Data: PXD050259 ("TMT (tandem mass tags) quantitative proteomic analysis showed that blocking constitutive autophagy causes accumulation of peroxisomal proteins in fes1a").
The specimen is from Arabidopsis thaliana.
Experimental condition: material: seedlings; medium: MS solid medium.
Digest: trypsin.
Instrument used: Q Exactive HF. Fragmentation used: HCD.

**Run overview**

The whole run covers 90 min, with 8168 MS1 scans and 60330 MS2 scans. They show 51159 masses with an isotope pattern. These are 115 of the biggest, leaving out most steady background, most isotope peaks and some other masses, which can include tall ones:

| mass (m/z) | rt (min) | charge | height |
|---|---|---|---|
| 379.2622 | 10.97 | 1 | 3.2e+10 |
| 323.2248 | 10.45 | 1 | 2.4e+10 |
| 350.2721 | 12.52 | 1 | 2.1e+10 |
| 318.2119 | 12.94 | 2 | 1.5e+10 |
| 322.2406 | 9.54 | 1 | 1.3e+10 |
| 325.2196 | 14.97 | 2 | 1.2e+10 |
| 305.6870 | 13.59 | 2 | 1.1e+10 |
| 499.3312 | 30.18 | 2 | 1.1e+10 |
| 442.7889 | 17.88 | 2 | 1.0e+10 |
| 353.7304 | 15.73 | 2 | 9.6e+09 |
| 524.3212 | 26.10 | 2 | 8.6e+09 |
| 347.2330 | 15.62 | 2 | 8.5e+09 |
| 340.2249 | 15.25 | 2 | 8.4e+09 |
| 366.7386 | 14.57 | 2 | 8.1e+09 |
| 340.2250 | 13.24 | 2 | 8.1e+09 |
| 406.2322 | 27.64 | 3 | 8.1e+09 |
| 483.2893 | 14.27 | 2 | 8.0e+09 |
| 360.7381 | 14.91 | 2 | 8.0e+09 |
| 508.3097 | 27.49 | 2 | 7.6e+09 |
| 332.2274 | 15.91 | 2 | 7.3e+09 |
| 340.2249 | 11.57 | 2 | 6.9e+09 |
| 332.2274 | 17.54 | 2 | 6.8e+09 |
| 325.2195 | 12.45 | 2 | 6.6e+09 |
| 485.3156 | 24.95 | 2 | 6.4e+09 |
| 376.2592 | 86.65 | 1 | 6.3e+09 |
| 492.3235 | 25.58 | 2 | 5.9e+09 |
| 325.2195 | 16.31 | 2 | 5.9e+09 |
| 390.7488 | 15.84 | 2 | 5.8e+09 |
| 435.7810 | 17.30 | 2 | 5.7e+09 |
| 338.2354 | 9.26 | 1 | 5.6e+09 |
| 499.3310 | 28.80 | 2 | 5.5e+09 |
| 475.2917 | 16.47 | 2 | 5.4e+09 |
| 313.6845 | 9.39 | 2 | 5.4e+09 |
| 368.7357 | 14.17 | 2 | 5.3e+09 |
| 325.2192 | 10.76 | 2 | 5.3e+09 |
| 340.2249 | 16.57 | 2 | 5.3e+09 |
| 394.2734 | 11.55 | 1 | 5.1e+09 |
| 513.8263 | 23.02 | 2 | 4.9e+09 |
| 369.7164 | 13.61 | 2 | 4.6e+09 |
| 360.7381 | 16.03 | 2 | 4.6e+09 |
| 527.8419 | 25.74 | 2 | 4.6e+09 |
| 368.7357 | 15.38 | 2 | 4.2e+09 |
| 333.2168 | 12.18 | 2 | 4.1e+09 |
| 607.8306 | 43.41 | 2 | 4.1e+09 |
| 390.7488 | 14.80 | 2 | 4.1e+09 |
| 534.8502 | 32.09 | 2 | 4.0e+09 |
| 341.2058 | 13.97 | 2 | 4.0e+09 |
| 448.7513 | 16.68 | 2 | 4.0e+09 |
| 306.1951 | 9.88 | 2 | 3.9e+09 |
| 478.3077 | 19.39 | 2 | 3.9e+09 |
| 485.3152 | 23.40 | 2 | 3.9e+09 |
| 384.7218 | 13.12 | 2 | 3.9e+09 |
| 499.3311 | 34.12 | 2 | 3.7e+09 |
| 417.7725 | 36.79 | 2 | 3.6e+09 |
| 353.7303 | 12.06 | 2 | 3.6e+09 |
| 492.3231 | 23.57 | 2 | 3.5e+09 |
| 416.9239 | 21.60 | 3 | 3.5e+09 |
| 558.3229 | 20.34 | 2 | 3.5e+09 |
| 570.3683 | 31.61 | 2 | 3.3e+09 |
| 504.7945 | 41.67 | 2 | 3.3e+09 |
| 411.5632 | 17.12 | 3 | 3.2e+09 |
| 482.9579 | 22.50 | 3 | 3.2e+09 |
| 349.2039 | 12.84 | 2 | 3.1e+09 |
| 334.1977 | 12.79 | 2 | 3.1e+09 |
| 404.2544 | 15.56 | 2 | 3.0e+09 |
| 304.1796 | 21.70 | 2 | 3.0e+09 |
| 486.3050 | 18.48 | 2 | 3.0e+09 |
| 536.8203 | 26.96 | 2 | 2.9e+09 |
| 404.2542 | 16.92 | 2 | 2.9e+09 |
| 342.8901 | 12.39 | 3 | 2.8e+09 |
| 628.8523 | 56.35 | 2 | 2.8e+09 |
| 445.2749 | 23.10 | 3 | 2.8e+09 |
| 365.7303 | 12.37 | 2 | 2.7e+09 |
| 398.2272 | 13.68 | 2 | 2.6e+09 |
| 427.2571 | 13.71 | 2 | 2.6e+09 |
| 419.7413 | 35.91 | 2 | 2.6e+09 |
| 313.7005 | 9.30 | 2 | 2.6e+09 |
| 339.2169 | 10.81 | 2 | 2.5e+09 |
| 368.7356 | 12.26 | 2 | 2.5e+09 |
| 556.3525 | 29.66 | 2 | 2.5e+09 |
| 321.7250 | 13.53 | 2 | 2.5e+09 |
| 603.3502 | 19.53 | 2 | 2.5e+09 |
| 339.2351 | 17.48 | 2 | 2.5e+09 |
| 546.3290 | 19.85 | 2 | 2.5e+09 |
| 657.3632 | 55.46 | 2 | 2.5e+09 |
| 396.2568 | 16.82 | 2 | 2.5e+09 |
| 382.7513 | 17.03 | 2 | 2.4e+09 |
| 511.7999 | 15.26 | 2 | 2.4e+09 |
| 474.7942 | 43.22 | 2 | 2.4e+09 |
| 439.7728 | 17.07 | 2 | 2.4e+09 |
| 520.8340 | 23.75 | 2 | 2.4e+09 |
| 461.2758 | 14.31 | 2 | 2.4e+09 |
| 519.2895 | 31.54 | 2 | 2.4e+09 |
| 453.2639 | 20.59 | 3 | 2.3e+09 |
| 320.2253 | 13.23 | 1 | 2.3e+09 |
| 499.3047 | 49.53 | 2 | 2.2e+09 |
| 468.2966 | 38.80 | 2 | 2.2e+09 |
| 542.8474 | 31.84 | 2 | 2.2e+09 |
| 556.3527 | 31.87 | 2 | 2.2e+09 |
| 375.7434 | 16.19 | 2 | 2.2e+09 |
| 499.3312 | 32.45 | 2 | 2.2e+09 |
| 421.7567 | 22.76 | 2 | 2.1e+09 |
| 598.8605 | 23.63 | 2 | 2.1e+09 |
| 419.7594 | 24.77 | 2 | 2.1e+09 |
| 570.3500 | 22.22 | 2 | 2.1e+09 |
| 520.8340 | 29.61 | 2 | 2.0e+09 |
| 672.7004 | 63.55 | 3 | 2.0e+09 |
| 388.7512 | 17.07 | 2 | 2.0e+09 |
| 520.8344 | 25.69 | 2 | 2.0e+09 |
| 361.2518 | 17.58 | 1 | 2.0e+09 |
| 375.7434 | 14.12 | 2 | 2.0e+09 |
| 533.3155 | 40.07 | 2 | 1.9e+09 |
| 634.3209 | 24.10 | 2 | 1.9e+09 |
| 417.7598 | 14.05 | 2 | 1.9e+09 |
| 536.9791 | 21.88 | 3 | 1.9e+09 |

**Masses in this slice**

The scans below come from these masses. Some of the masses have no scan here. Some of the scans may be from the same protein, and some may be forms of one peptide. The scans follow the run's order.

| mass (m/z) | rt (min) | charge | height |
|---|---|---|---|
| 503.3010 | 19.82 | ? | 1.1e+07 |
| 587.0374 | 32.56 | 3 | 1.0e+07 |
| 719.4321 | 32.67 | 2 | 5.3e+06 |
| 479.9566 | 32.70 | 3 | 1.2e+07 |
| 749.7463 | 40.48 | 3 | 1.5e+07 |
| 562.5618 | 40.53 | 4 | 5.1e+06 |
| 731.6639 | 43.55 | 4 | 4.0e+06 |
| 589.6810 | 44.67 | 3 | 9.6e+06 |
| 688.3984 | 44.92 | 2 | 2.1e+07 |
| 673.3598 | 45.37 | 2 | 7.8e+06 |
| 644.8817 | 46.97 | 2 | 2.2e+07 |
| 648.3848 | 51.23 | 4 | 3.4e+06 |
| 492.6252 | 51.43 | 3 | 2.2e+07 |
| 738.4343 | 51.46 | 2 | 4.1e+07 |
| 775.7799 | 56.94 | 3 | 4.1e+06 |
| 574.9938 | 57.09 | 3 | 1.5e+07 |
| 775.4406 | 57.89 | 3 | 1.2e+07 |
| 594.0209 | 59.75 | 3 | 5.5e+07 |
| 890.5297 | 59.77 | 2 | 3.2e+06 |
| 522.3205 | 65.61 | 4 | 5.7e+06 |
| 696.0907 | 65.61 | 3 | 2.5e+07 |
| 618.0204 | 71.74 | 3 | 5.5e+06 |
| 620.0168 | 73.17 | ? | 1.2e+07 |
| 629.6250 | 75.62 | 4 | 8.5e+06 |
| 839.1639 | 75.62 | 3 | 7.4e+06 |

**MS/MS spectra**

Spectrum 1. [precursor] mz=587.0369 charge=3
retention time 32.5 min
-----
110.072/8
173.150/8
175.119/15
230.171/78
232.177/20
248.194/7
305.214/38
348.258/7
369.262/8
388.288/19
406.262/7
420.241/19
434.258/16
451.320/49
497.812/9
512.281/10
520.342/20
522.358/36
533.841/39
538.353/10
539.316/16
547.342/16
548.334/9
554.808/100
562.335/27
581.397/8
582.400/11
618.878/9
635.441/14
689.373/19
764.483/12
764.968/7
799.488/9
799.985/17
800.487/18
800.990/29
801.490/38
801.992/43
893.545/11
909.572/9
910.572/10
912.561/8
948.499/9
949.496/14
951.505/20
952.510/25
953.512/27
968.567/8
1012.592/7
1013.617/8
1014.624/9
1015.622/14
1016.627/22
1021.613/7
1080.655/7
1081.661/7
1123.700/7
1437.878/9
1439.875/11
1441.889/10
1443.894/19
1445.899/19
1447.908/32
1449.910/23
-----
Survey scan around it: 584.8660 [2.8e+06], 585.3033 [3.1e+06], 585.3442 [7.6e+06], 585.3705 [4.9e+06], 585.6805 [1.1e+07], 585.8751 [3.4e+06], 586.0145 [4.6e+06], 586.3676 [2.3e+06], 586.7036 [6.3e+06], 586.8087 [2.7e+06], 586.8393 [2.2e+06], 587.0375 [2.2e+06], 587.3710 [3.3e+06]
Ion assignments: 451.32 y1+ +K(tmtpro), 522.36 y2+ +A, 635.44 y3+ +I, 764.48 y4+ +E, 369.26 b1++ +(tmtpro)-K(tmtpro), 497.81 b3++ +QE, 562.34 b4++ +E, 618.88 b5++ +I, 305.21 tag ion
Plausible peptides:
1. (tmtpro)-K(tmtpro)QEEIAK(tmtpro) with an M+1 precursor (likely)
2. (tmtpro)-EQK(tmtpro)ELAK(tmtpro) with an M+1 precursor (unlikely)

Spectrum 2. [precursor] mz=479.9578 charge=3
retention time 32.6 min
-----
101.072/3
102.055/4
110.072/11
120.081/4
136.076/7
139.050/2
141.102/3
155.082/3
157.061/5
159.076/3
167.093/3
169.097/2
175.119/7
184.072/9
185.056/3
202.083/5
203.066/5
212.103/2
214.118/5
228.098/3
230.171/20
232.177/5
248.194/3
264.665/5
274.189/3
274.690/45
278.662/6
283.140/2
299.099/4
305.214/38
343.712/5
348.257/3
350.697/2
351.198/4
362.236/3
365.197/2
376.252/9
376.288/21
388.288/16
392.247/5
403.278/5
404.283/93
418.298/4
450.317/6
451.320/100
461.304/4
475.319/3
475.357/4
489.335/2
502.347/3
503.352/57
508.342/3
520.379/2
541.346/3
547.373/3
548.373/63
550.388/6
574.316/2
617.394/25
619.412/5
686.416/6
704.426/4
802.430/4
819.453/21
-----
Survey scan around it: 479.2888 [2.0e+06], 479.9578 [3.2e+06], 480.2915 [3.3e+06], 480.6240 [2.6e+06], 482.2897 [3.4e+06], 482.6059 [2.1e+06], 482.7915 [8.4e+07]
Ion assignments: 451.32 y1+ +K(tmtpro), 548.37 y2+ +P, 274.69 y2++, 619.41 y3+ +A, 404.28 b1+ +(tmtpro)-V, 503.35 b2+ +V, 617.39 b3+ +N, 704.43 b4+ +S, 819.45 b5+ +D, 686.42 b4-H2O+, 802.43 b5-NH3+, 376.29 a1+, 475.36 a2+, 141.10 int(AP-CO), 169.10 int(AP), 184.07 int(NS-H2O), 185.06 int(SD-H2O), 202.08 int(NS), 203.07 int(SD), 214.12 int(VN), 305.21 tag ion
Plausible peptides:
1. (tmtpro)-VVNSDAPK(tmtpro) (confident)

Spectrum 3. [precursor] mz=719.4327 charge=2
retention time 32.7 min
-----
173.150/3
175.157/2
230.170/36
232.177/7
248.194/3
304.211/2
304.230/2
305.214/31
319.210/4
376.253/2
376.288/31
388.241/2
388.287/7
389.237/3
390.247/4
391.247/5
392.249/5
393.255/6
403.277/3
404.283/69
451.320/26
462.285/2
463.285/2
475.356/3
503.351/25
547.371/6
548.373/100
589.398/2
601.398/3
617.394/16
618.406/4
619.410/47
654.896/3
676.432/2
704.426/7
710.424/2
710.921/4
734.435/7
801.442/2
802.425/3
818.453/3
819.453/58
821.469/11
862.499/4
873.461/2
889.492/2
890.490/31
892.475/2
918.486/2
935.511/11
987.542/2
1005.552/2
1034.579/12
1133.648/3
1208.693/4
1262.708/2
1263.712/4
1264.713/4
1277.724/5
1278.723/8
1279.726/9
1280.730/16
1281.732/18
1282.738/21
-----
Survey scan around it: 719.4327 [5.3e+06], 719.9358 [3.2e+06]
Same neutral mass as scan 2, in a different charge state and at about the same time. Shared peaks include scan 2's b1+, b2+, b3+, b4+, b5+, y1+, y2+ and y3+.
Ion assignments: 451.32 y1+ +K(tmtpro), 548.37 y2+ +P, 619.41 y3+ +A, 734.44 y4+ +D, 821.47 y5+ +S, 935.51 y6+ +N, 1034.58 y7+ +V, 404.28 b1+ +(tmtpro)-V, 503.35 b2+ +V, 617.39 b3+ +N, 704.43 b4+ +S, 819.45 b5+ +D, 890.49 b6+ +A, 987.54 b7+ +P, 601.40 y3-H2O+, 918.49 y6-NH3+, 801.44 b5-H2O+, 802.43 b5-NH3+, 873.46 b6-NH3+, 376.29 a1+, 475.36 a2+, 589.40 a3+, 676.43 a4+, 862.50 a6+, 710.42 precursor-H2O++, 710.92 precursor-NH3++, 305.21 tag ion
Plausible peptides:
1. (tmtpro)-VVNSDAPK(tmtpro) (confident)

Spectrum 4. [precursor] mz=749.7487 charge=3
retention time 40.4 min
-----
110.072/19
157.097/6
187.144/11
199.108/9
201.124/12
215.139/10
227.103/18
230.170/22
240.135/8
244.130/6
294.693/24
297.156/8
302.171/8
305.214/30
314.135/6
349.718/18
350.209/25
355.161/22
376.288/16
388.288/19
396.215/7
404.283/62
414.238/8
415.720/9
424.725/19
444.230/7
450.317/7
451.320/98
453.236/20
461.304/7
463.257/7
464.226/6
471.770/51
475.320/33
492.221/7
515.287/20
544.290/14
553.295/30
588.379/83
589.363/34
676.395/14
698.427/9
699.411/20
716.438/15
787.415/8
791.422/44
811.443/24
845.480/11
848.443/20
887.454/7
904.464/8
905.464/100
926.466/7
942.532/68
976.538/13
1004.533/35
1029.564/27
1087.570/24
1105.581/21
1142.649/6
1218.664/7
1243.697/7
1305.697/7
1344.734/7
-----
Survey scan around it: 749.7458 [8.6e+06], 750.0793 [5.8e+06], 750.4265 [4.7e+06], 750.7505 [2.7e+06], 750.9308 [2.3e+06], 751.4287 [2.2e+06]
Ion assignments: 451.32 y1+ +K(tmtpro), 588.38 y2+ +H, 294.69 y2++, 716.44 y3+ +Q, 845.48 y4+ +E, 942.53 y5+ +P, 471.77 y5++, 1029.56 y6+ +S, 515.29 y6++, 1142.65 y7+ +L, 1243.70 y8+ +T, 404.28 b1+ +(tmtpro)-V, 475.32 b2+ +A, 589.36 b3+ +N, 676.40 b4+ +S, 791.42 b5+ +D, 848.44 b6+ +G, 905.46 b7+ +G, 1004.53 b8+ +V, 1105.58 b9+ +T, 1218.66 b10+ +L, 1305.70 b11+ +S, 698.43 y3-H2O+, 699.41 y3-NH3+, 350.21 y3-NH3++, 414.24 y4-H2O++, 463.26 y5-NH3++, 887.45 b7-H2O+, 1087.57 b9-H2O+, 376.29 a1+, 976.54 a8+, 157.10 int(GV), 187.14 int(TL-CO), 199.11 int(PE-CO), 201.12 int(VT), 215.14 int(TL), 227.10 int(PE), 302.17 int(TLS), 314.14 int(SPE), 355.16 int(PEQ), 492.22 int(PEQH), 110.07 imm. H, 305.21 tag ion
Plausible peptides:
1. (tmtpro)-VANSDGGVTLSPEQHK(tmtpro) (confident)

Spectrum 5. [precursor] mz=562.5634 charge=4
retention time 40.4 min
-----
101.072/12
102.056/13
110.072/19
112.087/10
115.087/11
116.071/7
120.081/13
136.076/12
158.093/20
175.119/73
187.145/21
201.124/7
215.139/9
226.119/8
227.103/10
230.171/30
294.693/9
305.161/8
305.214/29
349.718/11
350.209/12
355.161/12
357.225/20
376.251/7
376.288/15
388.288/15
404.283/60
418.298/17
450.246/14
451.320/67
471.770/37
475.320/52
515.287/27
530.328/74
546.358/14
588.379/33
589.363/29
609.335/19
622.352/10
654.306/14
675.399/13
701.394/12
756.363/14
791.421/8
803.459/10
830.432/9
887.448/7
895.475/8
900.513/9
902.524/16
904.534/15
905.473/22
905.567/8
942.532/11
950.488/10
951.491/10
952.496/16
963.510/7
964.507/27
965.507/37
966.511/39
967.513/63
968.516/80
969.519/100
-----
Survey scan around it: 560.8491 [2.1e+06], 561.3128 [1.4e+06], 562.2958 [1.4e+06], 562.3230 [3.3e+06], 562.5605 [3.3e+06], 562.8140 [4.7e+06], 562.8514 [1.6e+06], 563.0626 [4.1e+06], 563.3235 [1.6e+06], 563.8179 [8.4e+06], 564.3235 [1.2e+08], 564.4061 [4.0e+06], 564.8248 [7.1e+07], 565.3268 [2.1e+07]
Same neutral mass as scan 4, in a different charge state and at about the same time. The peaks in common include that scan's b5+, b7+, y1+, y2+, y2++, y5+, y5++ and y6++.
Ion assignments: 451.32 y1+ +K(tmtpro), 588.38 y2+ +H, 294.69 y2++, 942.53 y5+ +PEQ, 471.77 y5++, 515.29 y6++ +S, 622.35 y8++ +TL, 404.28 b1+ +(tmtpro)-V, 475.32 b2+ +A, 589.36 b3+ +N, 791.42 b5+ +SD, 905.47 b7+ +GG, 350.21 y3-NH3++, 830.43 b6-H2O+, 887.45 b7-H2O+, 376.29 a1+, 355.16 int(PEQ), 101.07 imm. Q, 102.06 imm. E, 110.07 imm. H, 305.21 tag ion
Plausible peptides:
1. (tmtpro)-VANSDGGVTLSPEQHK(tmtpro) (confident)

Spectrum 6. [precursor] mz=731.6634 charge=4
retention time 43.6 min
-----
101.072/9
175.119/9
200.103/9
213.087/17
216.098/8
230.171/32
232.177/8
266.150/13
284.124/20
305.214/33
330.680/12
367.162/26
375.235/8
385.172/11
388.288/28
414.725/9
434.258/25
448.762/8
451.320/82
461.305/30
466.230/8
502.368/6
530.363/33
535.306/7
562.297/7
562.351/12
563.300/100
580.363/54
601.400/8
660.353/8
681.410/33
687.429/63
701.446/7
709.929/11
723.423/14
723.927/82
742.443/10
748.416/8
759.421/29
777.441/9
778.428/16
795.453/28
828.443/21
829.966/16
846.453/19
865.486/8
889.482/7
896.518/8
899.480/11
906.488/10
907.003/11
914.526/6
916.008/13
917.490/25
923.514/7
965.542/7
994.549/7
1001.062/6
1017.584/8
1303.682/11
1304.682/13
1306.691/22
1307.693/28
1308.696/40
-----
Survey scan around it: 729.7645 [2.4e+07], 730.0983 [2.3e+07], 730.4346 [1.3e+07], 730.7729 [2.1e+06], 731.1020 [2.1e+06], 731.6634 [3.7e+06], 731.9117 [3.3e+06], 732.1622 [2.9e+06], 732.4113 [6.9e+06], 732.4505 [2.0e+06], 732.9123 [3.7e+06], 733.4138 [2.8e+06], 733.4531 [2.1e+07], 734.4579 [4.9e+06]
Ion assignments: 451.32 y1+ +K(tmtpro), 580.36 y2+ +E, 681.41 y3+ +T, 795.45 y4+ +N, 923.51 y5+ +Q, 994.55 y6+ +A, 434.26 b1+ +(tmtpro)-E, 563.30 b2+ +E, 660.35 b3+ +P, 759.42 b4+ +V, 846.45 b5+ +S, 917.49 b6+ +A, 723.93 b8++ +PK(tmtpro), 829.97 b10++ +PD, 865.49 b11++ +A, 916.01 b12++ +T, 965.54 b13++ +V, 1001.06 b14++ +A, 562.35 y2-H2O+, 777.44 y4-H2O+, 778.43 y4-NH3+, 906.49 y5-NH3+, 828.44 b5-H2O+, 899.48 b6-H2O+, 907.00 b12-H2O++, 535.31 a2+, 200.10 int(AQ), 213.09 int(PD), 216.10 int(NT), 284.12 int(PDA), 385.17 int(PDAT), 502.37 int(PK(tmtpro)-CO), 530.36 int(PK(tmtpro)), 601.40 int(APK(tmtpro)), 742.44 int(PK(tmtpro)PD), 914.53 int(PK(tmtpro)PDAT), 101.07 imm. Q, 305.21 tag ion
Plausible peptides:
1. (tmtpro)-EEPVSAPK(tmtpro)PDATVAQNTEK(tmtpro) (confident)

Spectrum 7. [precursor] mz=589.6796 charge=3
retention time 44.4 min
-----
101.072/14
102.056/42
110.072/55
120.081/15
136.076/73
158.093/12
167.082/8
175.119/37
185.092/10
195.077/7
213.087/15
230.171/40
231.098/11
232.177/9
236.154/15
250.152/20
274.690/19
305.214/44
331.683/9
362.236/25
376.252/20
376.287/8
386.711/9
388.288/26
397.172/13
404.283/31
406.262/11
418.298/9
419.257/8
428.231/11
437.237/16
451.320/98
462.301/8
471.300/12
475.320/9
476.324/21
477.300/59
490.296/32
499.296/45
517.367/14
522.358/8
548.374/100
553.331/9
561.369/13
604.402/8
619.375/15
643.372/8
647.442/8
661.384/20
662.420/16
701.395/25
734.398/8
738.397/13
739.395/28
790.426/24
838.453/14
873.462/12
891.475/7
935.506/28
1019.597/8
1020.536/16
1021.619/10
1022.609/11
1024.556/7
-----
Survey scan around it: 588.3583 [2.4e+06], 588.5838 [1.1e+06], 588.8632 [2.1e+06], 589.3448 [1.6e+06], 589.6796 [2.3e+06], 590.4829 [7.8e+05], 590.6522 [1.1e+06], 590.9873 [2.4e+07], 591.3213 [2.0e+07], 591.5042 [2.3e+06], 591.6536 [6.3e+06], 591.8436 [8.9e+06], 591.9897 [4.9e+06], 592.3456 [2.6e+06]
Ion assignments: 451.32 y1+ +K(tmtpro), 548.37 y2+ +P, 274.69 y2++, 647.44 y3+ +V, 376.25 b1+ +(tmtpro)-A, 477.30 b2+ +T, 661.38 b4+ +PS, 790.43 b5+ +E, 891.48 b6+ +T, 643.37 b4-H2O+, 873.46 b6-H2O+, 102.06 imm. E, 305.21 tag ion
Plausible peptides:
1. (tmtpro)-ATPSETEVVPK(tmtpro) with an M+1 precursor (confident)

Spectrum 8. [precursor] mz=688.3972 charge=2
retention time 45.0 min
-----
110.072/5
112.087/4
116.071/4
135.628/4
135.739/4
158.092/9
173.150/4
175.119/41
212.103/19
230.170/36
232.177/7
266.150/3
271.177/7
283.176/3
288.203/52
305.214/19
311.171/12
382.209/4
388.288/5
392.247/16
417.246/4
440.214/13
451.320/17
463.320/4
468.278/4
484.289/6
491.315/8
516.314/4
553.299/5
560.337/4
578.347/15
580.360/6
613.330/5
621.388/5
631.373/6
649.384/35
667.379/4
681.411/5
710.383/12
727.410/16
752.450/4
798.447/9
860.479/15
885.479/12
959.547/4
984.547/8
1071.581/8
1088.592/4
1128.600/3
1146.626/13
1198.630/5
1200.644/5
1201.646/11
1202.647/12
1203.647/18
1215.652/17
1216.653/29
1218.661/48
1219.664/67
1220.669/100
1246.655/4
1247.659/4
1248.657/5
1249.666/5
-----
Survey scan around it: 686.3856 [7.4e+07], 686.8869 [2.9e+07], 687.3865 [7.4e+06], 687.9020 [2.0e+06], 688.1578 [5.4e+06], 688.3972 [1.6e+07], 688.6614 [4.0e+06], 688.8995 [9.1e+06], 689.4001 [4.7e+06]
Ion assignments: 175.12 y1+ +R, 288.20 y2+ +L, 417.25 y3+ +E, 516.31 y4+ +V, 727.41 y6+ +PN, 798.45 y7+ +A, 885.48 y8+ +S, 984.55 y9+ +V, 392.25 b1+ +(tmtpro)-S, 491.32 b2+ +V, 578.35 b3+ +S, 649.38 b4+ +A, 860.48 b6+ +PN, 959.55 b7+ +V, 1088.59 b8+ +E, 158.09 y1-NH3+, 271.18 y2-NH3+, 613.33 y5-NH3+, 710.38 y6-NH3+, 560.34 b3-H2O+, 631.37 b4-H2O+, 463.32 a2+, 621.39 a4+, 311.17 int(PNV), 382.21 int(APNV), 440.21 int(PNVE), 553.30 int(PNVEL), 112.09 imm. R-NH3, 305.21 tag ion
Plausible peptides:
1. (tmtpro)-SVSAPNVELR (confident)

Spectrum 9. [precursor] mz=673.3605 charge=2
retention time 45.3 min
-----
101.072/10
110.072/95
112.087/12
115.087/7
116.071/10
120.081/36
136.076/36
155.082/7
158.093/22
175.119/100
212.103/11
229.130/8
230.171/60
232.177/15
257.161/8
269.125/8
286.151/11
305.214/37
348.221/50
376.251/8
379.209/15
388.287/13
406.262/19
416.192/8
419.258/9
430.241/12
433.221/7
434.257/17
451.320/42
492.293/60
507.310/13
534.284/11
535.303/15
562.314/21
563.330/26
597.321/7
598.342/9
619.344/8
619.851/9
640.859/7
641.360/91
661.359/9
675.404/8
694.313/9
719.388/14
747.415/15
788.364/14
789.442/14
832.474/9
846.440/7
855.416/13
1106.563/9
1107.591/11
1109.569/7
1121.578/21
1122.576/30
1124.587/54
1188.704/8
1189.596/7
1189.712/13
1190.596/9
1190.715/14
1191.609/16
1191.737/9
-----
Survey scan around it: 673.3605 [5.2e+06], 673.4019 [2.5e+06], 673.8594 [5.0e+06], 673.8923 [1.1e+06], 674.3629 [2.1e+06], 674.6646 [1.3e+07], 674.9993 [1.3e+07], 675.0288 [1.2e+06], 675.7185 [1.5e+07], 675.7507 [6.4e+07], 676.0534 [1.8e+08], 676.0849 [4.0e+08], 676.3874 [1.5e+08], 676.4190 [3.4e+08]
Ion assignments: 175.12 y1+ +R, 563.33 y4+ +LFQ, 406.26 b1+ +(tmtpro)-T, 535.30 b2+ +E, 158.09 y1-NH3+, 286.15 y2-NH3+, 433.22 y3-NH3+, 747.42 y6-CH4SO+, 719.39 b4-CH4SO+, 832.47 b5-CH4SO+, 507.31 a2+, 641.36 precursor-CH4SO++, 101.07 imm. Q, 112.09 imm. R-NH3, 120.08 imm. F, 305.21 tag ion
Plausible peptides:
1. (tmtpro)-TEM(ox)TLFQR (confident)

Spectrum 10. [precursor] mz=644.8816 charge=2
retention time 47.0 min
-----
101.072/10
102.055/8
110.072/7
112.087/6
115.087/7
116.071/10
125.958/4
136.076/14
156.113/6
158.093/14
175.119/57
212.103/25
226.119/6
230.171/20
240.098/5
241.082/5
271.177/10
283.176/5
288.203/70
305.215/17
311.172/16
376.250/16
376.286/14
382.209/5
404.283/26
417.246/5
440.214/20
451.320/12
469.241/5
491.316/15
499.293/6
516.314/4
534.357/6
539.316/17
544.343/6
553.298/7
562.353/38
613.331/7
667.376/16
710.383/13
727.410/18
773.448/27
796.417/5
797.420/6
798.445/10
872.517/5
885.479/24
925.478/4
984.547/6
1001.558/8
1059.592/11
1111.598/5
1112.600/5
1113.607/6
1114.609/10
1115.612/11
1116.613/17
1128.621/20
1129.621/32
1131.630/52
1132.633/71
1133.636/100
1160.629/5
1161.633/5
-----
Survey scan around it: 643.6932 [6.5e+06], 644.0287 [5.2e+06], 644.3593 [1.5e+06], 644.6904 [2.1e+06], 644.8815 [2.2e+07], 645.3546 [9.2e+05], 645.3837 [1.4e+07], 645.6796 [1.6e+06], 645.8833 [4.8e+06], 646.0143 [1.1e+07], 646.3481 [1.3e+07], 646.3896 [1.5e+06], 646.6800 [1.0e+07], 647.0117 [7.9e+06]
Against scan 8, this peptide measures about 87.03 Da lighter. Recurring here: scan 8's y1+, y2+, y3+, y4+, y6+, y7+ and y8+. Moved by the same mass: scan 8's b2+ to 404.28 (b1+ here), b3+ to 491.32 (b2+ here), b4+ to 562.35 (b3+ here), b6+ to 773.45 (b5+ here), b7+ to 872.52 (b6+ here).
Ion assignments: 175.12 y1+ +R, 288.20 y2+ +L, 417.25 y3+ +E, 516.31 y4+ +V, 727.41 y6+ +PN, 798.45 y7+ +A, 885.48 y8+ +S, 404.28 b1+ +(tmtpro)-V, 491.32 b2+ +S, 562.35 b3+ +A, 773.45 b5+ +PN, 872.52 b6+ +V, 1001.56 b7+ +E, 158.09 y1-NH3+, 271.18 y2-NH3+, 613.33 y5-NH3+, 710.38 y6-NH3+, 544.34 b3-H2O+, 376.29 a1+, 534.36 a3+, 311.17 int(PNV), 382.21 int(APNV), 440.21 int(PNVE), 553.30 int(PNVEL), 102.06 imm. E, 112.09 imm. R-NH3, 305.22 tag ion
Plausible peptides:
1. (tmtpro)-VSAPNVELR (confident)

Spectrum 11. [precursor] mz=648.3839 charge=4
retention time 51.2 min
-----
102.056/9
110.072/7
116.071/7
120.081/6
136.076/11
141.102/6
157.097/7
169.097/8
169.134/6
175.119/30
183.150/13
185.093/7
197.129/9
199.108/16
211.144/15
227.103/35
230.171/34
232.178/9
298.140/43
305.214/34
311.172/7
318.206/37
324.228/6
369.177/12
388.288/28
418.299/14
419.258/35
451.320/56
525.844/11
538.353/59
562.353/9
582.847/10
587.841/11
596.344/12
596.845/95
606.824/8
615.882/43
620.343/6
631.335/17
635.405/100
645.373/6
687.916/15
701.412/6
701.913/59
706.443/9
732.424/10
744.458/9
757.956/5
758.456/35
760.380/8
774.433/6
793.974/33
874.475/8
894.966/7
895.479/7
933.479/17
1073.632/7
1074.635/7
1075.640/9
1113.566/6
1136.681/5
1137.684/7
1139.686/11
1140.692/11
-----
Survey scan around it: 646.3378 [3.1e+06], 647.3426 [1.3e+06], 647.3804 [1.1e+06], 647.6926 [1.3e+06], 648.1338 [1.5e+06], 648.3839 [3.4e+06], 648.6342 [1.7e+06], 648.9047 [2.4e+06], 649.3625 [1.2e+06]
Ion assignments: 451.32 y1+ +K(tmtpro), 538.35 y2+ +S, 635.41 y3+ +P, 318.21 y3++, 706.44 y4+ +A, 419.26 b1+ +(tmtpro)-N, 631.34 b3+ +PD, 760.38 b4+ +E, 596.85 b5++ +K(tmtpro), 645.37 b6++ +P, 701.91 b7++ +L, 758.46 b8++ +I, 793.97 b9++ +A, 587.84 b5-H2O++, 141.10 int(AP-CO), 157.10 int(PS-CO), 169.10 int(AP), 183.15 int(PL-CO), 185.09 int(PS), 199.11 int(PE-CO), 211.14 int(PL), 227.10 int(PE), 298.14 int(APE), 324.23 int(PLI), 369.18 int(APEA), 562.35 int(EK(tmtpro)), 774.43 int(PDEK(tmtpro)), 102.06 imm. E, 305.21 tag ion
Plausible peptides:
1. (tmtpro)-NPDEK(tmtpro)PLIAPEAAPSK(tmtpro) with an M+1 precursor (confident)

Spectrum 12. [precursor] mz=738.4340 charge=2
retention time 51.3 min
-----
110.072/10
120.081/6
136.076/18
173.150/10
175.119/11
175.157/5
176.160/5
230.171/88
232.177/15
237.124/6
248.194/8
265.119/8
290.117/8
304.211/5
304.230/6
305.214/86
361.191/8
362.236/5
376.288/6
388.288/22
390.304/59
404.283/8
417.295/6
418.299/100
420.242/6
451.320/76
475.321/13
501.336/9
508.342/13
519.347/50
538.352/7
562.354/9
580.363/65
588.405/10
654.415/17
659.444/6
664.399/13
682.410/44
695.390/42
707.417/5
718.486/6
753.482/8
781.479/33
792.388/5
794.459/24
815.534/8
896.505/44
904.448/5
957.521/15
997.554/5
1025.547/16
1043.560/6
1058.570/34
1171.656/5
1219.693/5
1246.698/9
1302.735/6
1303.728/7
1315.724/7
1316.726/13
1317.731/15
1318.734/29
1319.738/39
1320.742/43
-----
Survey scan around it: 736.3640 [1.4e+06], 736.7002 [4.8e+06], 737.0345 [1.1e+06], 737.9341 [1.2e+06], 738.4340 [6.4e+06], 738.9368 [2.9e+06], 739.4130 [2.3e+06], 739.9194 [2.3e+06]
Ion assignments: 451.32 y1+ +K(tmtpro), 580.36 y2+ +E, 695.39 y3+ +D, 794.46 y4+ +V, 957.52 y5+ +Y, 1058.57 y6+ +T, 418.30 b1+ +(tmtpro)-I, 519.35 b2+ +T, 682.41 b3+ +Y, 781.48 b4+ +V, 896.51 b5+ +D, 1025.55 b6+ +E, 562.35 y2-H2O+, 501.34 b2-H2O+, 664.40 b3-H2O+, 390.30 a1+, 654.42 a3+, 753.48 a4+, 997.55 a6+, 237.12 int(TY-CO), 265.12 int(TY), 136.08 imm. Y, 305.21 tag ion
Plausible peptides:
1. (tmtpro)-ITYVDEK(tmtpro) (confident)

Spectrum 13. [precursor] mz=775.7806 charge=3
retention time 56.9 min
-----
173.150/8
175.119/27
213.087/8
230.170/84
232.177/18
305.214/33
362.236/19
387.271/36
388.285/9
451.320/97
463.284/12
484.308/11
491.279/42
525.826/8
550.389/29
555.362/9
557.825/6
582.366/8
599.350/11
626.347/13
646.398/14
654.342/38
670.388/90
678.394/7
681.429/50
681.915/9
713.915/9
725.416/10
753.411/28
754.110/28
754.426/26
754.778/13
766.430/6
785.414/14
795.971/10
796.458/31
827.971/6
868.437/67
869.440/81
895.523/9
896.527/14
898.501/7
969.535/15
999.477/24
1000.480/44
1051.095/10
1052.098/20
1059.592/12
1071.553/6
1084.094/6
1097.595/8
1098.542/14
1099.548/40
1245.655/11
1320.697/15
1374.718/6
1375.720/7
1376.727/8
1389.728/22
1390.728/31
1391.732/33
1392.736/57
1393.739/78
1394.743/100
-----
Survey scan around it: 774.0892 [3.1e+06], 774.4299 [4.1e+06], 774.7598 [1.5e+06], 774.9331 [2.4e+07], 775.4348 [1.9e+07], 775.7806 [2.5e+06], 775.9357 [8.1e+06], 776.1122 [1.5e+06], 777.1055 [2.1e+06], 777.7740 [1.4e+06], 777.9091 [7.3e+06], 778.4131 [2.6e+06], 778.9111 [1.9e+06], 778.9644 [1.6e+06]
Ion assignments: 175.12 y1+ +R, 387.27 y3+ +IV, 599.35 y5+ +PD, 670.39 y6+ +A, 785.41 y7+ +D, 898.50 y8+ +I, 969.54 y9+ +A, 1097.60 y10+ +Q, 484.31 b3++ +(tmtpro)-TK(tmtpro)E, 557.83 b4++ +M(ox), 678.39 b6++ +IQ, 713.92 b7++ +A, 827.97 b9++ +ID, 754.11 precursor-CH4SO+++, 305.21 tag ion
Plausible peptides:
1. (tmtpro)-TK(tmtpro)EM(ox)IQAIDAPDIVR with an M+1 precursor (confident)

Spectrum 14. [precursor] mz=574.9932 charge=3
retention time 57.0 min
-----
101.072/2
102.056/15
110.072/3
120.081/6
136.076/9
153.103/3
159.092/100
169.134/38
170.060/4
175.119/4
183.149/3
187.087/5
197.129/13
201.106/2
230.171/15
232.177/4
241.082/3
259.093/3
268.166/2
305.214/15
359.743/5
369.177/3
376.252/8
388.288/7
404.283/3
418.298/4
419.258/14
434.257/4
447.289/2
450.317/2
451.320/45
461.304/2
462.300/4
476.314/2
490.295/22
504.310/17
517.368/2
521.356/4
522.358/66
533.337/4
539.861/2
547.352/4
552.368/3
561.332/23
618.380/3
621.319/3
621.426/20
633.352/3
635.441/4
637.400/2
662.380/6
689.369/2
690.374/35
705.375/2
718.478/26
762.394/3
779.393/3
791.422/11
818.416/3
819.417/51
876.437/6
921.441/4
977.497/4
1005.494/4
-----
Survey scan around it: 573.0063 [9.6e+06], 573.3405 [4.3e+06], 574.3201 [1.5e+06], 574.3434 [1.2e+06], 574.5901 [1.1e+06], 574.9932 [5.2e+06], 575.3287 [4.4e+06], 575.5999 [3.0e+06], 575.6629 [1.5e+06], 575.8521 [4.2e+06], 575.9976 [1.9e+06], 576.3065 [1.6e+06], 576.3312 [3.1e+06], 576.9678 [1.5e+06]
Ion assignments: 451.32 y1+ +K(tmtpro), 522.36 y2+ +A, 621.43 y3+ +V, 718.48 y4+ +P, 359.74 y4++, 419.26 b1+ +(tmtpro)-N, 490.30 b2+ +A, 561.33 b3+ +A, 690.37 b4+ +E, 819.42 b5+ +E, 1005.49 b6+ +W, 462.30 a2+, 533.34 a3+, 662.38 a4+, 791.42 a5+, 977.50 a6+, 169.13 int(PV-CO), 197.13 int(PV), 241.08 int(EE-H2O), 259.09 int(EE), 268.17 int(PVA), 102.06 imm. E, 159.09 imm. W, 305.21 tag ion
Plausible peptides:
1. (tmtpro)-NAAEEWPVAK(tmtpro) (confident)

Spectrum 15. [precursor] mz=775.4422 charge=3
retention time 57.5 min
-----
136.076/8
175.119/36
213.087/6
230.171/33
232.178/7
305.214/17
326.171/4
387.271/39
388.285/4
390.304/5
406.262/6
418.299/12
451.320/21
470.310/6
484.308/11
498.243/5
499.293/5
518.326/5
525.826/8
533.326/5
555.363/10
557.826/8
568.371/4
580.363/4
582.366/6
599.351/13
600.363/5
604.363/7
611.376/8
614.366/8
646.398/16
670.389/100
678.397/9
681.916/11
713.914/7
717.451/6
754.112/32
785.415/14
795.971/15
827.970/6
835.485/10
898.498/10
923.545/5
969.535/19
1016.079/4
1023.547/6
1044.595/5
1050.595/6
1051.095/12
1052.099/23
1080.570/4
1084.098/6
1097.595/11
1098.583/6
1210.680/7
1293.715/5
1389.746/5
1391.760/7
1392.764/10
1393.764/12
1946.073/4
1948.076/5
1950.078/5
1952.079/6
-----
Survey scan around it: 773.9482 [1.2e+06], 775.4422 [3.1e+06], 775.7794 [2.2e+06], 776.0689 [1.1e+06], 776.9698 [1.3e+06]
Ion assignments: 175.12 y1+ +R, 387.27 y3+ +IV, 599.35 y5+ +PD, 670.39 y6+ +A, 785.42 y7+ +D, 898.50 y8+ +I, 969.54 y9+ +A, 1097.60 y10+ +Q, 1210.68 y11+ +I, 406.26 b1+ +(tmtpro)-T, 484.31 b3++ +K(tmtpro)E, 557.83 b4++ +M(ox), 614.37 b5++ +I, 678.40 b6++ +Q, 713.91 b7++ +A, 827.97 b9++ +ID, 1080.57 y10-NH3+, 1293.72 y12-CH4SO+, 754.11 precursor-CH4SO+++, 213.09 int(PD), 326.17 int(PDI), 305.21 tag ion
Plausible peptides:
1. (tmtpro)-TK(tmtpro)EM(ox)IQAIDAPDIVR (confident)

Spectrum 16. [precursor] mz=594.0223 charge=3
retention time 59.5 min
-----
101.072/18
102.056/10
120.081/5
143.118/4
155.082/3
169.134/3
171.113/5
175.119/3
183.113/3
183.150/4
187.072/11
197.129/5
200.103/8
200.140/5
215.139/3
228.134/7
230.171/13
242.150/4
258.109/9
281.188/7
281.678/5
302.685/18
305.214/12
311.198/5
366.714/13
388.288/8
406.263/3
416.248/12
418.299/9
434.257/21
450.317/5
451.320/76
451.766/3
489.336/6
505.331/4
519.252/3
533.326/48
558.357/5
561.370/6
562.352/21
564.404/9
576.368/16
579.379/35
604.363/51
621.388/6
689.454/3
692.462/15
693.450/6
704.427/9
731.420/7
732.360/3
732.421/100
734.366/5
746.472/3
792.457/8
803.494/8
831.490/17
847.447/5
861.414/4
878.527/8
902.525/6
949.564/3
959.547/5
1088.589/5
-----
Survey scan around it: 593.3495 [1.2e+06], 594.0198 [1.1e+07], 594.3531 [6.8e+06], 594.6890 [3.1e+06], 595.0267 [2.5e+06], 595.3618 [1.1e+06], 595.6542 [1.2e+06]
Ion assignments: 451.32 y1+ +K(tmtpro), 579.38 y2+ +Q, 692.46 y3+ +L, 878.53 y5+ +GE, 949.56 y6+ +A, 434.26 b1+ +(tmtpro)-E, 533.33 b2+ +V, 604.36 b3+ +A, 732.42 b4+ +Q, 831.49 b5+ +V, 902.53 b6+ +A, 959.55 b7+ +G, 1088.59 b8+ +E, 561.37 y2-H2O+, 562.35 y2-NH3+, 281.68 y2-NH3++, 803.49 y4-H2O+, 406.26 a1+, 505.33 a2+, 576.37 a3+, 704.43 a4+, 143.12 int(VA-CO), 171.11 int(VA), 187.07 int(GE), 200.10 int(AQ), 200.14 int(QV-CO), 228.13 int(QV), 242.15 int(LQ), 258.11 int(AGE), 101.07 imm. Q, 102.06 imm. E, 305.21 tag ion
Plausible peptides:
1. (tmtpro)-EVAQVAGELQK(tmtpro) (confident)

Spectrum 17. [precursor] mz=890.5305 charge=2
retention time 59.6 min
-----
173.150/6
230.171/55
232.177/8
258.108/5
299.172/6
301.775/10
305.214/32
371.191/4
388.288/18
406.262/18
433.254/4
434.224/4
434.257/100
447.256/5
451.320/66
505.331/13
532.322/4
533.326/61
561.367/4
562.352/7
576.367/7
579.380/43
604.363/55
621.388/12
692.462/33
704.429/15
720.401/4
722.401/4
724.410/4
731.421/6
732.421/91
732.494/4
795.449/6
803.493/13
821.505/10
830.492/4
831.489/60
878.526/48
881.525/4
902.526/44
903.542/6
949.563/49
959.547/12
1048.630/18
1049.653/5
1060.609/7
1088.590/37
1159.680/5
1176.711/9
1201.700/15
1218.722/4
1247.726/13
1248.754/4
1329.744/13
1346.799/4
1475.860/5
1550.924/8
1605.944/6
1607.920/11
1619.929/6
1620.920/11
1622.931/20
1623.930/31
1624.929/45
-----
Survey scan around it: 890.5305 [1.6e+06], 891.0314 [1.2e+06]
The same neutral mass as scan 16, in a different charge state and at about the same time. Shared peaks include scan 16's b6+, b7+, b8+, y1+, y2+, y3+, y5+ and y6+.
Ion assignments: 451.32 y1+ +K(tmtpro), 579.38 y2+ +Q, 692.46 y3+ +L, 821.51 y4+ +E, 878.53 y5+ +G, 949.56 y6+ +A, 1048.63 y7+ +V, 1247.73 y9+ +AQ, 1346.80 y10+ +V, 434.26 b1+ +(tmtpro)-E, 533.33 b2+ +V, 604.36 b3+ +A, 732.42 b4+ +Q, 831.49 b5+ +V, 902.53 b6+ +A, 959.55 b7+ +G, 1088.59 b8+ +E, 1329.74 b10+ +LQ, 561.37 y2-H2O+, 562.35 y2-NH3+, 803.49 y4-H2O+, 406.26 a1+, 505.33 a2+, 576.37 a3+, 704.43 a4+, 881.53 precursor-H2O++, 258.11 int(AGE), 299.17 int(VAQ), 371.19 int(ELQ), 305.21 tag ion
Plausible peptides:
1. (tmtpro)-EVAQVAGELQK(tmtpro) (confident)

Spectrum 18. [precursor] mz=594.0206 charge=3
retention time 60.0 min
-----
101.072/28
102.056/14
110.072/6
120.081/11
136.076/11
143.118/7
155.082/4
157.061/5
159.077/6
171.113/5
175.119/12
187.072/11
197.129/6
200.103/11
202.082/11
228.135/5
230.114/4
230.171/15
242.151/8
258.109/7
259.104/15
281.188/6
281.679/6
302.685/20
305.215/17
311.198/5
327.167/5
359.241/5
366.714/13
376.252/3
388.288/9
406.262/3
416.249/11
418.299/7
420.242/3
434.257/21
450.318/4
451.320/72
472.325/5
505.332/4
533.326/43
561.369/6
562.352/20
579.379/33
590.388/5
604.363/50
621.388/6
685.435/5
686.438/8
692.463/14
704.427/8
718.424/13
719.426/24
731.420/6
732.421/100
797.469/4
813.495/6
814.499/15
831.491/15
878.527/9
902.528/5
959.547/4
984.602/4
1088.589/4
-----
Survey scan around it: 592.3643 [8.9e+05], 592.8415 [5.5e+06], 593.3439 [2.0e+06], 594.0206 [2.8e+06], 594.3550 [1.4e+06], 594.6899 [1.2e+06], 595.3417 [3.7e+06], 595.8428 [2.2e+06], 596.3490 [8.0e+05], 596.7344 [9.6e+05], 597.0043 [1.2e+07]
The same precursor as scan 16. Recurring here: scan 16's b5+, b6+, b7+, b8+, y1+, y2+, y3+ and y5+.
Ion assignments: 451.32 y1+ +K(tmtpro), 579.38 y2+ +Q, 692.46 y3+ +L, 878.53 y5+ +GE, 434.26 b1+ +(tmtpro)-E, 533.33 b2+ +V, 604.36 b3+ +A, 732.42 b4+ +Q, 831.49 b5+ +V, 902.53 b6+ +A, 959.55 b7+ +G, 1088.59 b8+ +E, 561.37 y2-H2O+, 562.35 y2-NH3+, 281.68 y2-NH3++, 406.26 a1+, 505.33 a2+, 704.43 a4+, 143.12 int(VA-CO), 159.08 int(GE-CO), 171.11 int(VA), 187.07 int(GE), 200.10 int(AQ), 228.14 int(QV), 242.15 int(LQ), 258.11 int(AGE), 101.07 imm. Q, 102.06 imm. E, 305.22 tag ion
Plausible peptides:
1. (tmtpro)-EVAQVAGELQK(tmtpro) (confident)

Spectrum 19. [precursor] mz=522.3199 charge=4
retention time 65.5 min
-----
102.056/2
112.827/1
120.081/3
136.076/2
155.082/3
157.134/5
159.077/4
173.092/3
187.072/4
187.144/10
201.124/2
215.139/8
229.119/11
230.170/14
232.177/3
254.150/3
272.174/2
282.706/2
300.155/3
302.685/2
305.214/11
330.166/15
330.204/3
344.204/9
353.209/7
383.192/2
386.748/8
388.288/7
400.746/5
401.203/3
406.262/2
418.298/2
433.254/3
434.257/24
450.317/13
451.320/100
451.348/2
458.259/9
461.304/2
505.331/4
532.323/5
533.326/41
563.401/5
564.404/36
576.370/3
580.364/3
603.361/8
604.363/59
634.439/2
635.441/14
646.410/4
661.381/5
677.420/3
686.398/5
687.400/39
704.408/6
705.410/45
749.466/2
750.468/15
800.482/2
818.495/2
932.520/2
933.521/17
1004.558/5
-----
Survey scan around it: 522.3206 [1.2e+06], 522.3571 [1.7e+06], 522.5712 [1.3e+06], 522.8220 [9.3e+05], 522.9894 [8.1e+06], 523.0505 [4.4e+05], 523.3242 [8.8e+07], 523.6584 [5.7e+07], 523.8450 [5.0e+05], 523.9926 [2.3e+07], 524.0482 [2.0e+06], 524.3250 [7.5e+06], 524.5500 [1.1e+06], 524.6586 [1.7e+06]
Ion assignments: 451.32 y1+ +K(tmtpro), 580.36 y2+ +E, 418.30 b1+ +(tmtpro)-L, 533.33 b2+ +D, 646.41 b3+ +L, 505.33 a2+, 300.16 int(DLA), 102.06 imm. E, 305.21 tag ion
Plausible peptides:
1. (tmtpro)-LDLADK(tmtpro)ELEK(tmtpro) (probable)

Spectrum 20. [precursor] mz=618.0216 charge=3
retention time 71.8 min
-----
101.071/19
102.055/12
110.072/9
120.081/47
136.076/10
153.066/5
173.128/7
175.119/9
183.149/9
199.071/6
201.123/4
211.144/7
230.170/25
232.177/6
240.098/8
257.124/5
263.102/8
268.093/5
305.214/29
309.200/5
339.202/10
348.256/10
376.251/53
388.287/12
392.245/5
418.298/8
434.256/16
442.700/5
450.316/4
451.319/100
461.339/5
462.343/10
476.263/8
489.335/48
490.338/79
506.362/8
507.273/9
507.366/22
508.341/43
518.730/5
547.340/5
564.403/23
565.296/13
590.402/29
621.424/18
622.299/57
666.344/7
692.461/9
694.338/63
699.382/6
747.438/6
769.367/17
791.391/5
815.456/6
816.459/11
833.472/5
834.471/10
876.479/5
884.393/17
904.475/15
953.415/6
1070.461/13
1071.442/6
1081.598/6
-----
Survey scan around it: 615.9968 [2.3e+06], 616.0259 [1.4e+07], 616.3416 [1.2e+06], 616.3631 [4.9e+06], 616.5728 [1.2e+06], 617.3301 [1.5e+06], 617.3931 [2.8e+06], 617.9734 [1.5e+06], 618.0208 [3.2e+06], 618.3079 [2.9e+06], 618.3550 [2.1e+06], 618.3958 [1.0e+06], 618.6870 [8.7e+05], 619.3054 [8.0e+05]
Ion assignments: 451.32 y1+ +K(tmtpro), 508.34 y2+ +G, 621.42 y3+ +L, 692.46 y4+ +A, 434.26 b1+ +(tmtpro)-E, 565.30 b2+ +M, 694.34 b3+ +E, 791.39 b4+ +P, 904.48 b5+ +L, 666.34 a3+, 876.48 a5+, 339.20 int(PLQ), 101.07 imm. Q, 102.06 imm. E, 305.21 tag ion
Plausible peptides:
1. (tmtpro)-EMEPLQQALGK(tmtpro) (confident)

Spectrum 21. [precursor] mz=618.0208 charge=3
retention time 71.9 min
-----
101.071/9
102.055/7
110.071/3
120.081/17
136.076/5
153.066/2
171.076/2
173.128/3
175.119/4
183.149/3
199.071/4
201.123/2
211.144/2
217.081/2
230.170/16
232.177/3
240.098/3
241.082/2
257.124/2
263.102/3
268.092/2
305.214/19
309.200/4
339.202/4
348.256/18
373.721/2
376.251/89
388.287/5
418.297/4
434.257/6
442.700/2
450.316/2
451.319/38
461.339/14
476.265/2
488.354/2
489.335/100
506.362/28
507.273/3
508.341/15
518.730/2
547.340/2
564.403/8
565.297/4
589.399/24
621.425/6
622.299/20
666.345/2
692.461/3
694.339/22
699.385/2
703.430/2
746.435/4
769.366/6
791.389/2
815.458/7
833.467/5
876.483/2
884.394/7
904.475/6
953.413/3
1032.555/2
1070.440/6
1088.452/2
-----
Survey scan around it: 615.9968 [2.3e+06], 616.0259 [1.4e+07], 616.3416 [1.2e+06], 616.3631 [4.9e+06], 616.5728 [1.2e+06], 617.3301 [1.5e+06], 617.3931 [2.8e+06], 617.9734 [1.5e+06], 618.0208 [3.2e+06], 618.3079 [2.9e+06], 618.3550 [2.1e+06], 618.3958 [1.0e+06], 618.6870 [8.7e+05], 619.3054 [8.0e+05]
Same precursor as scan 20 and at about the same time. Recurring here: that scan's b2+, b3+, b4+, b5+, y1+, y2+, y3+ and y4+.
Ion assignments: 451.32 y1+ +K(tmtpro), 508.34 y2+ +G, 621.43 y3+ +L, 692.46 y4+ +A, 434.26 b1+ +(tmtpro)-E, 565.30 b2+ +M, 694.34 b3+ +E, 791.39 b4+ +P, 904.48 b5+ +L, 666.35 a3+, 876.48 a5+, 101.07 imm. Q, 102.06 imm. E, 305.21 tag ion
Plausible peptides:
1. (tmtpro)-EMEPLQQALGK(tmtpro) (confident)

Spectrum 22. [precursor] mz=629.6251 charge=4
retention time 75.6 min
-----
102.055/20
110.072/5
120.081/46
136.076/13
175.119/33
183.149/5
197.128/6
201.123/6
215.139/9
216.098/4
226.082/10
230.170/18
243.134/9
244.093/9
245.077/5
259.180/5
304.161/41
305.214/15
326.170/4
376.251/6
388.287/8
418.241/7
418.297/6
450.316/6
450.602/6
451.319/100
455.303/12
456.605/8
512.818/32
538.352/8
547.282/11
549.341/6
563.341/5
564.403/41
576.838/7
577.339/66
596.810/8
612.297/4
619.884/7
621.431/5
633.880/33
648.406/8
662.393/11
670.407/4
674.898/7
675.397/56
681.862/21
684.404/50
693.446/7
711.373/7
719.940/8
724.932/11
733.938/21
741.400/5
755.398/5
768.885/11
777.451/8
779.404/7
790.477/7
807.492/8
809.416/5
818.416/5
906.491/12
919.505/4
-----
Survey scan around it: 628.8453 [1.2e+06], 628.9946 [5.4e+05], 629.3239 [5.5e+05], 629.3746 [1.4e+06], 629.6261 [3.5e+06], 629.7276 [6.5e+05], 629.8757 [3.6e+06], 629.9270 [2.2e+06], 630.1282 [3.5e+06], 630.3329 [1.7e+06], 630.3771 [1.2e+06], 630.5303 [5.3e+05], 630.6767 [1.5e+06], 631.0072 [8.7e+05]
Ion assignments: 451.32 y1+ +K(tmtpro), 564.40 y2+ +L, 693.45 y3+ +E, 807.49 y4+ +N, 376.25 b1+ +(tmtpro)-A, 455.30 b3++ +TK(tmtpro), 512.82 b4++ +D, 577.34 b5++ +E, 633.88 b6++ +I, 684.40 b7++ +T, 733.94 b8++ +V, 790.48 b9++ +L, 919.51 y5-NH3+, 675.40 b7-H2O++, 724.93 b8-H2O++, 197.13 int(IT-H2O), 201.12 int(TV), 215.14 int(IT), 216.10 int(EN-CO), 226.08 int(EN-H2O), 243.13 int(EI), 244.09 int(EN), 245.08 int(DE), 102.06 imm. E, 305.21 tag ion
Plausible peptides:
1. (tmtpro)-ATK(tmtpro)DEITVLENELK(tmtpro) (confident)

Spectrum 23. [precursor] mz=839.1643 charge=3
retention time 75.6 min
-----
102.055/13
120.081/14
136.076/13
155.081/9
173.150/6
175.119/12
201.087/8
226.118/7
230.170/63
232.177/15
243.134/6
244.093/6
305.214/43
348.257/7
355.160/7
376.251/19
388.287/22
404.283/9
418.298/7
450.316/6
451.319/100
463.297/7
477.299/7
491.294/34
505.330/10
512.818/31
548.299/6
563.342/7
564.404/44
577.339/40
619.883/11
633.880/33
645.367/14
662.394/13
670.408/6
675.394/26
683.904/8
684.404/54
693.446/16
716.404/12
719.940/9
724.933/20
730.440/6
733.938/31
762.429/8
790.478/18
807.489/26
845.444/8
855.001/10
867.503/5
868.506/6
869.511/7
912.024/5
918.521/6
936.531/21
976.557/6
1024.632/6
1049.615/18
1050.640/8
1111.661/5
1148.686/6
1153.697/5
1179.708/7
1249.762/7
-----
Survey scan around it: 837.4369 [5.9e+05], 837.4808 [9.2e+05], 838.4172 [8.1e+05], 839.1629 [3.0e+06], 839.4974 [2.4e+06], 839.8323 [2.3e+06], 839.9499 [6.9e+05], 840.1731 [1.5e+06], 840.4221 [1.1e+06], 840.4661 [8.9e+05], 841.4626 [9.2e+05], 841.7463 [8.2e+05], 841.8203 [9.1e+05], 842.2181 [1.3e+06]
Same neutral mass as scan 22, at another charge and at about the same time. The peaks in common include scan 22's b6++, b7++, b8++, b9++, y1+, y2+, y3+ and y4+.
Ion assignments: 451.32 y1+ +K(tmtpro), 564.40 y2+ +L, 693.45 y3+ +E, 807.49 y4+ +N, 936.53 y5+ +E, 1049.62 y6+ +L, 1148.69 y7+ +V, 376.25 b1+ +(tmtpro)-A, 477.30 b2+ +T, 1024.63 b4+ +K(tmtpro)D, 512.82 b4++, 577.34 b5++ +E, 633.88 b6++ +I, 684.40 b7++ +T, 733.94 b8++ +V, 790.48 b9++ +L, 855.00 b10++ +E, 912.02 b11++ +N, 918.52 y5-H2O+, 675.39 b7-H2O++, 724.93 b8-H2O++, 348.26 a1+, 243.13 int(EI), 244.09 int(EN), 102.06 imm. E, 305.21 tag ion
Plausible peptides:
1. (tmtpro)-ATK(tmtpro)DEITVLENELK(tmtpro) (confident)

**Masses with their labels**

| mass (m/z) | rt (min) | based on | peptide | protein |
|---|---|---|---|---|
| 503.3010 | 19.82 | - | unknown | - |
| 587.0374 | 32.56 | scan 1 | (tmtpro)-K(tmtpro)QEEIAK(tmtpro) with an M+1 precursor (uncertain) | PPI1, if the peptide is right |
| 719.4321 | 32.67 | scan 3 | (tmtpro)-VVNSDAPK(tmtpro) | PPI1 |
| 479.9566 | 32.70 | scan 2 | (tmtpro)-VVNSDAPK(tmtpro) | PPI1 |
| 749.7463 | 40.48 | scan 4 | (tmtpro)-VANSDGGVTLSPEQHK(tmtpro) | PAP8 |
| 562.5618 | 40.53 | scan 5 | (tmtpro)-VANSDGGVTLSPEQHK(tmtpro) | PAP8 |
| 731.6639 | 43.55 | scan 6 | (tmtpro)-EEPVSAPK(tmtpro)PDATVAQNTEK(tmtpro) | PPI1 |
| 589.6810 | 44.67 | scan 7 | (tmtpro)-ATPSETEVVPK(tmtpro) with an M+1 precursor | PPI1 |
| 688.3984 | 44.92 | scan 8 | (tmtpro)-SVSAPNVELR | PAP8 |
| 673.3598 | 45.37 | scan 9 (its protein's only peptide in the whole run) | (tmtpro)-TEM(ox)TLFQR | VDE1 (rests on one peptide) |
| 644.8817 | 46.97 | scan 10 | (tmtpro)-VSAPNVELR | PAP8 |
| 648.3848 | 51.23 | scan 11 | (tmtpro)-NPDEK(tmtpro)PLIAPEAAPSK(tmtpro) with an M+1 precursor | PPI1 |
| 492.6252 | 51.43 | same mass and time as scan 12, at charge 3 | (tmtpro)-ITYVDEK(tmtpro) | PAP8 |
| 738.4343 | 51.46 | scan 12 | (tmtpro)-ITYVDEK(tmtpro) | PAP8 |
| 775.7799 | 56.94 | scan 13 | (tmtpro)-TK(tmtpro)EM(ox)IQAIDAPDIVR with an M+1 precursor | PAP8 |
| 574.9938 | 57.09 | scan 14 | (tmtpro)-NAAEEWPVAK(tmtpro) | PPI1 |
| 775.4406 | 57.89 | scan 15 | (tmtpro)-TK(tmtpro)EM(ox)IQAIDAPDIVR | PAP8 |
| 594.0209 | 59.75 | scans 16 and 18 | (tmtpro)-EVAQVAGELQK(tmtpro) | PAP8 |
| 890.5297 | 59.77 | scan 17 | (tmtpro)-EVAQVAGELQK(tmtpro) | PAP8 |
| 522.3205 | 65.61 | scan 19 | (tmtpro)-LDLADK(tmtpro)ELEK(tmtpro) | PPI1 |
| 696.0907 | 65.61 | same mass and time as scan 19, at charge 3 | (tmtpro)-LDLADK(tmtpro)ELEK(tmtpro) | PPI1 |
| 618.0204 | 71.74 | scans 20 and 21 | (tmtpro)-EMEPLQQALGK(tmtpro) | PPI1 |
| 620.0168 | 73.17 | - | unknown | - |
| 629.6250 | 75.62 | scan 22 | (tmtpro)-ATK(tmtpro)DEITVLENELK(tmtpro) | PPI1 |
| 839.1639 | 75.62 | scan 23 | (tmtpro)-ATK(tmtpro)DEITVLENELK(tmtpro) | PPI1 |

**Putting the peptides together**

- Scans 2, 3, 6, 7, 11, 14, 19, 20, 21, 22 and 23: 8 peptides of Proton pump-interactor 1 (PPI1, O23144). These scans cover residues 57-74, 96-105, 151-161, 274-287, 382-408 and 417-435 of its 612 residues. Scan 1 may belong here too.
- Scans 4, 5, 8, 10, 12, 13, 15, 16, 17 and 18: 6 peptides of Probable plastid-lipid-associated protein 8, chloroplastic (PAP8, Q941D3). These scans cover residues 53-62, 76-102, 144-158 and 215-221 of its 239 residues.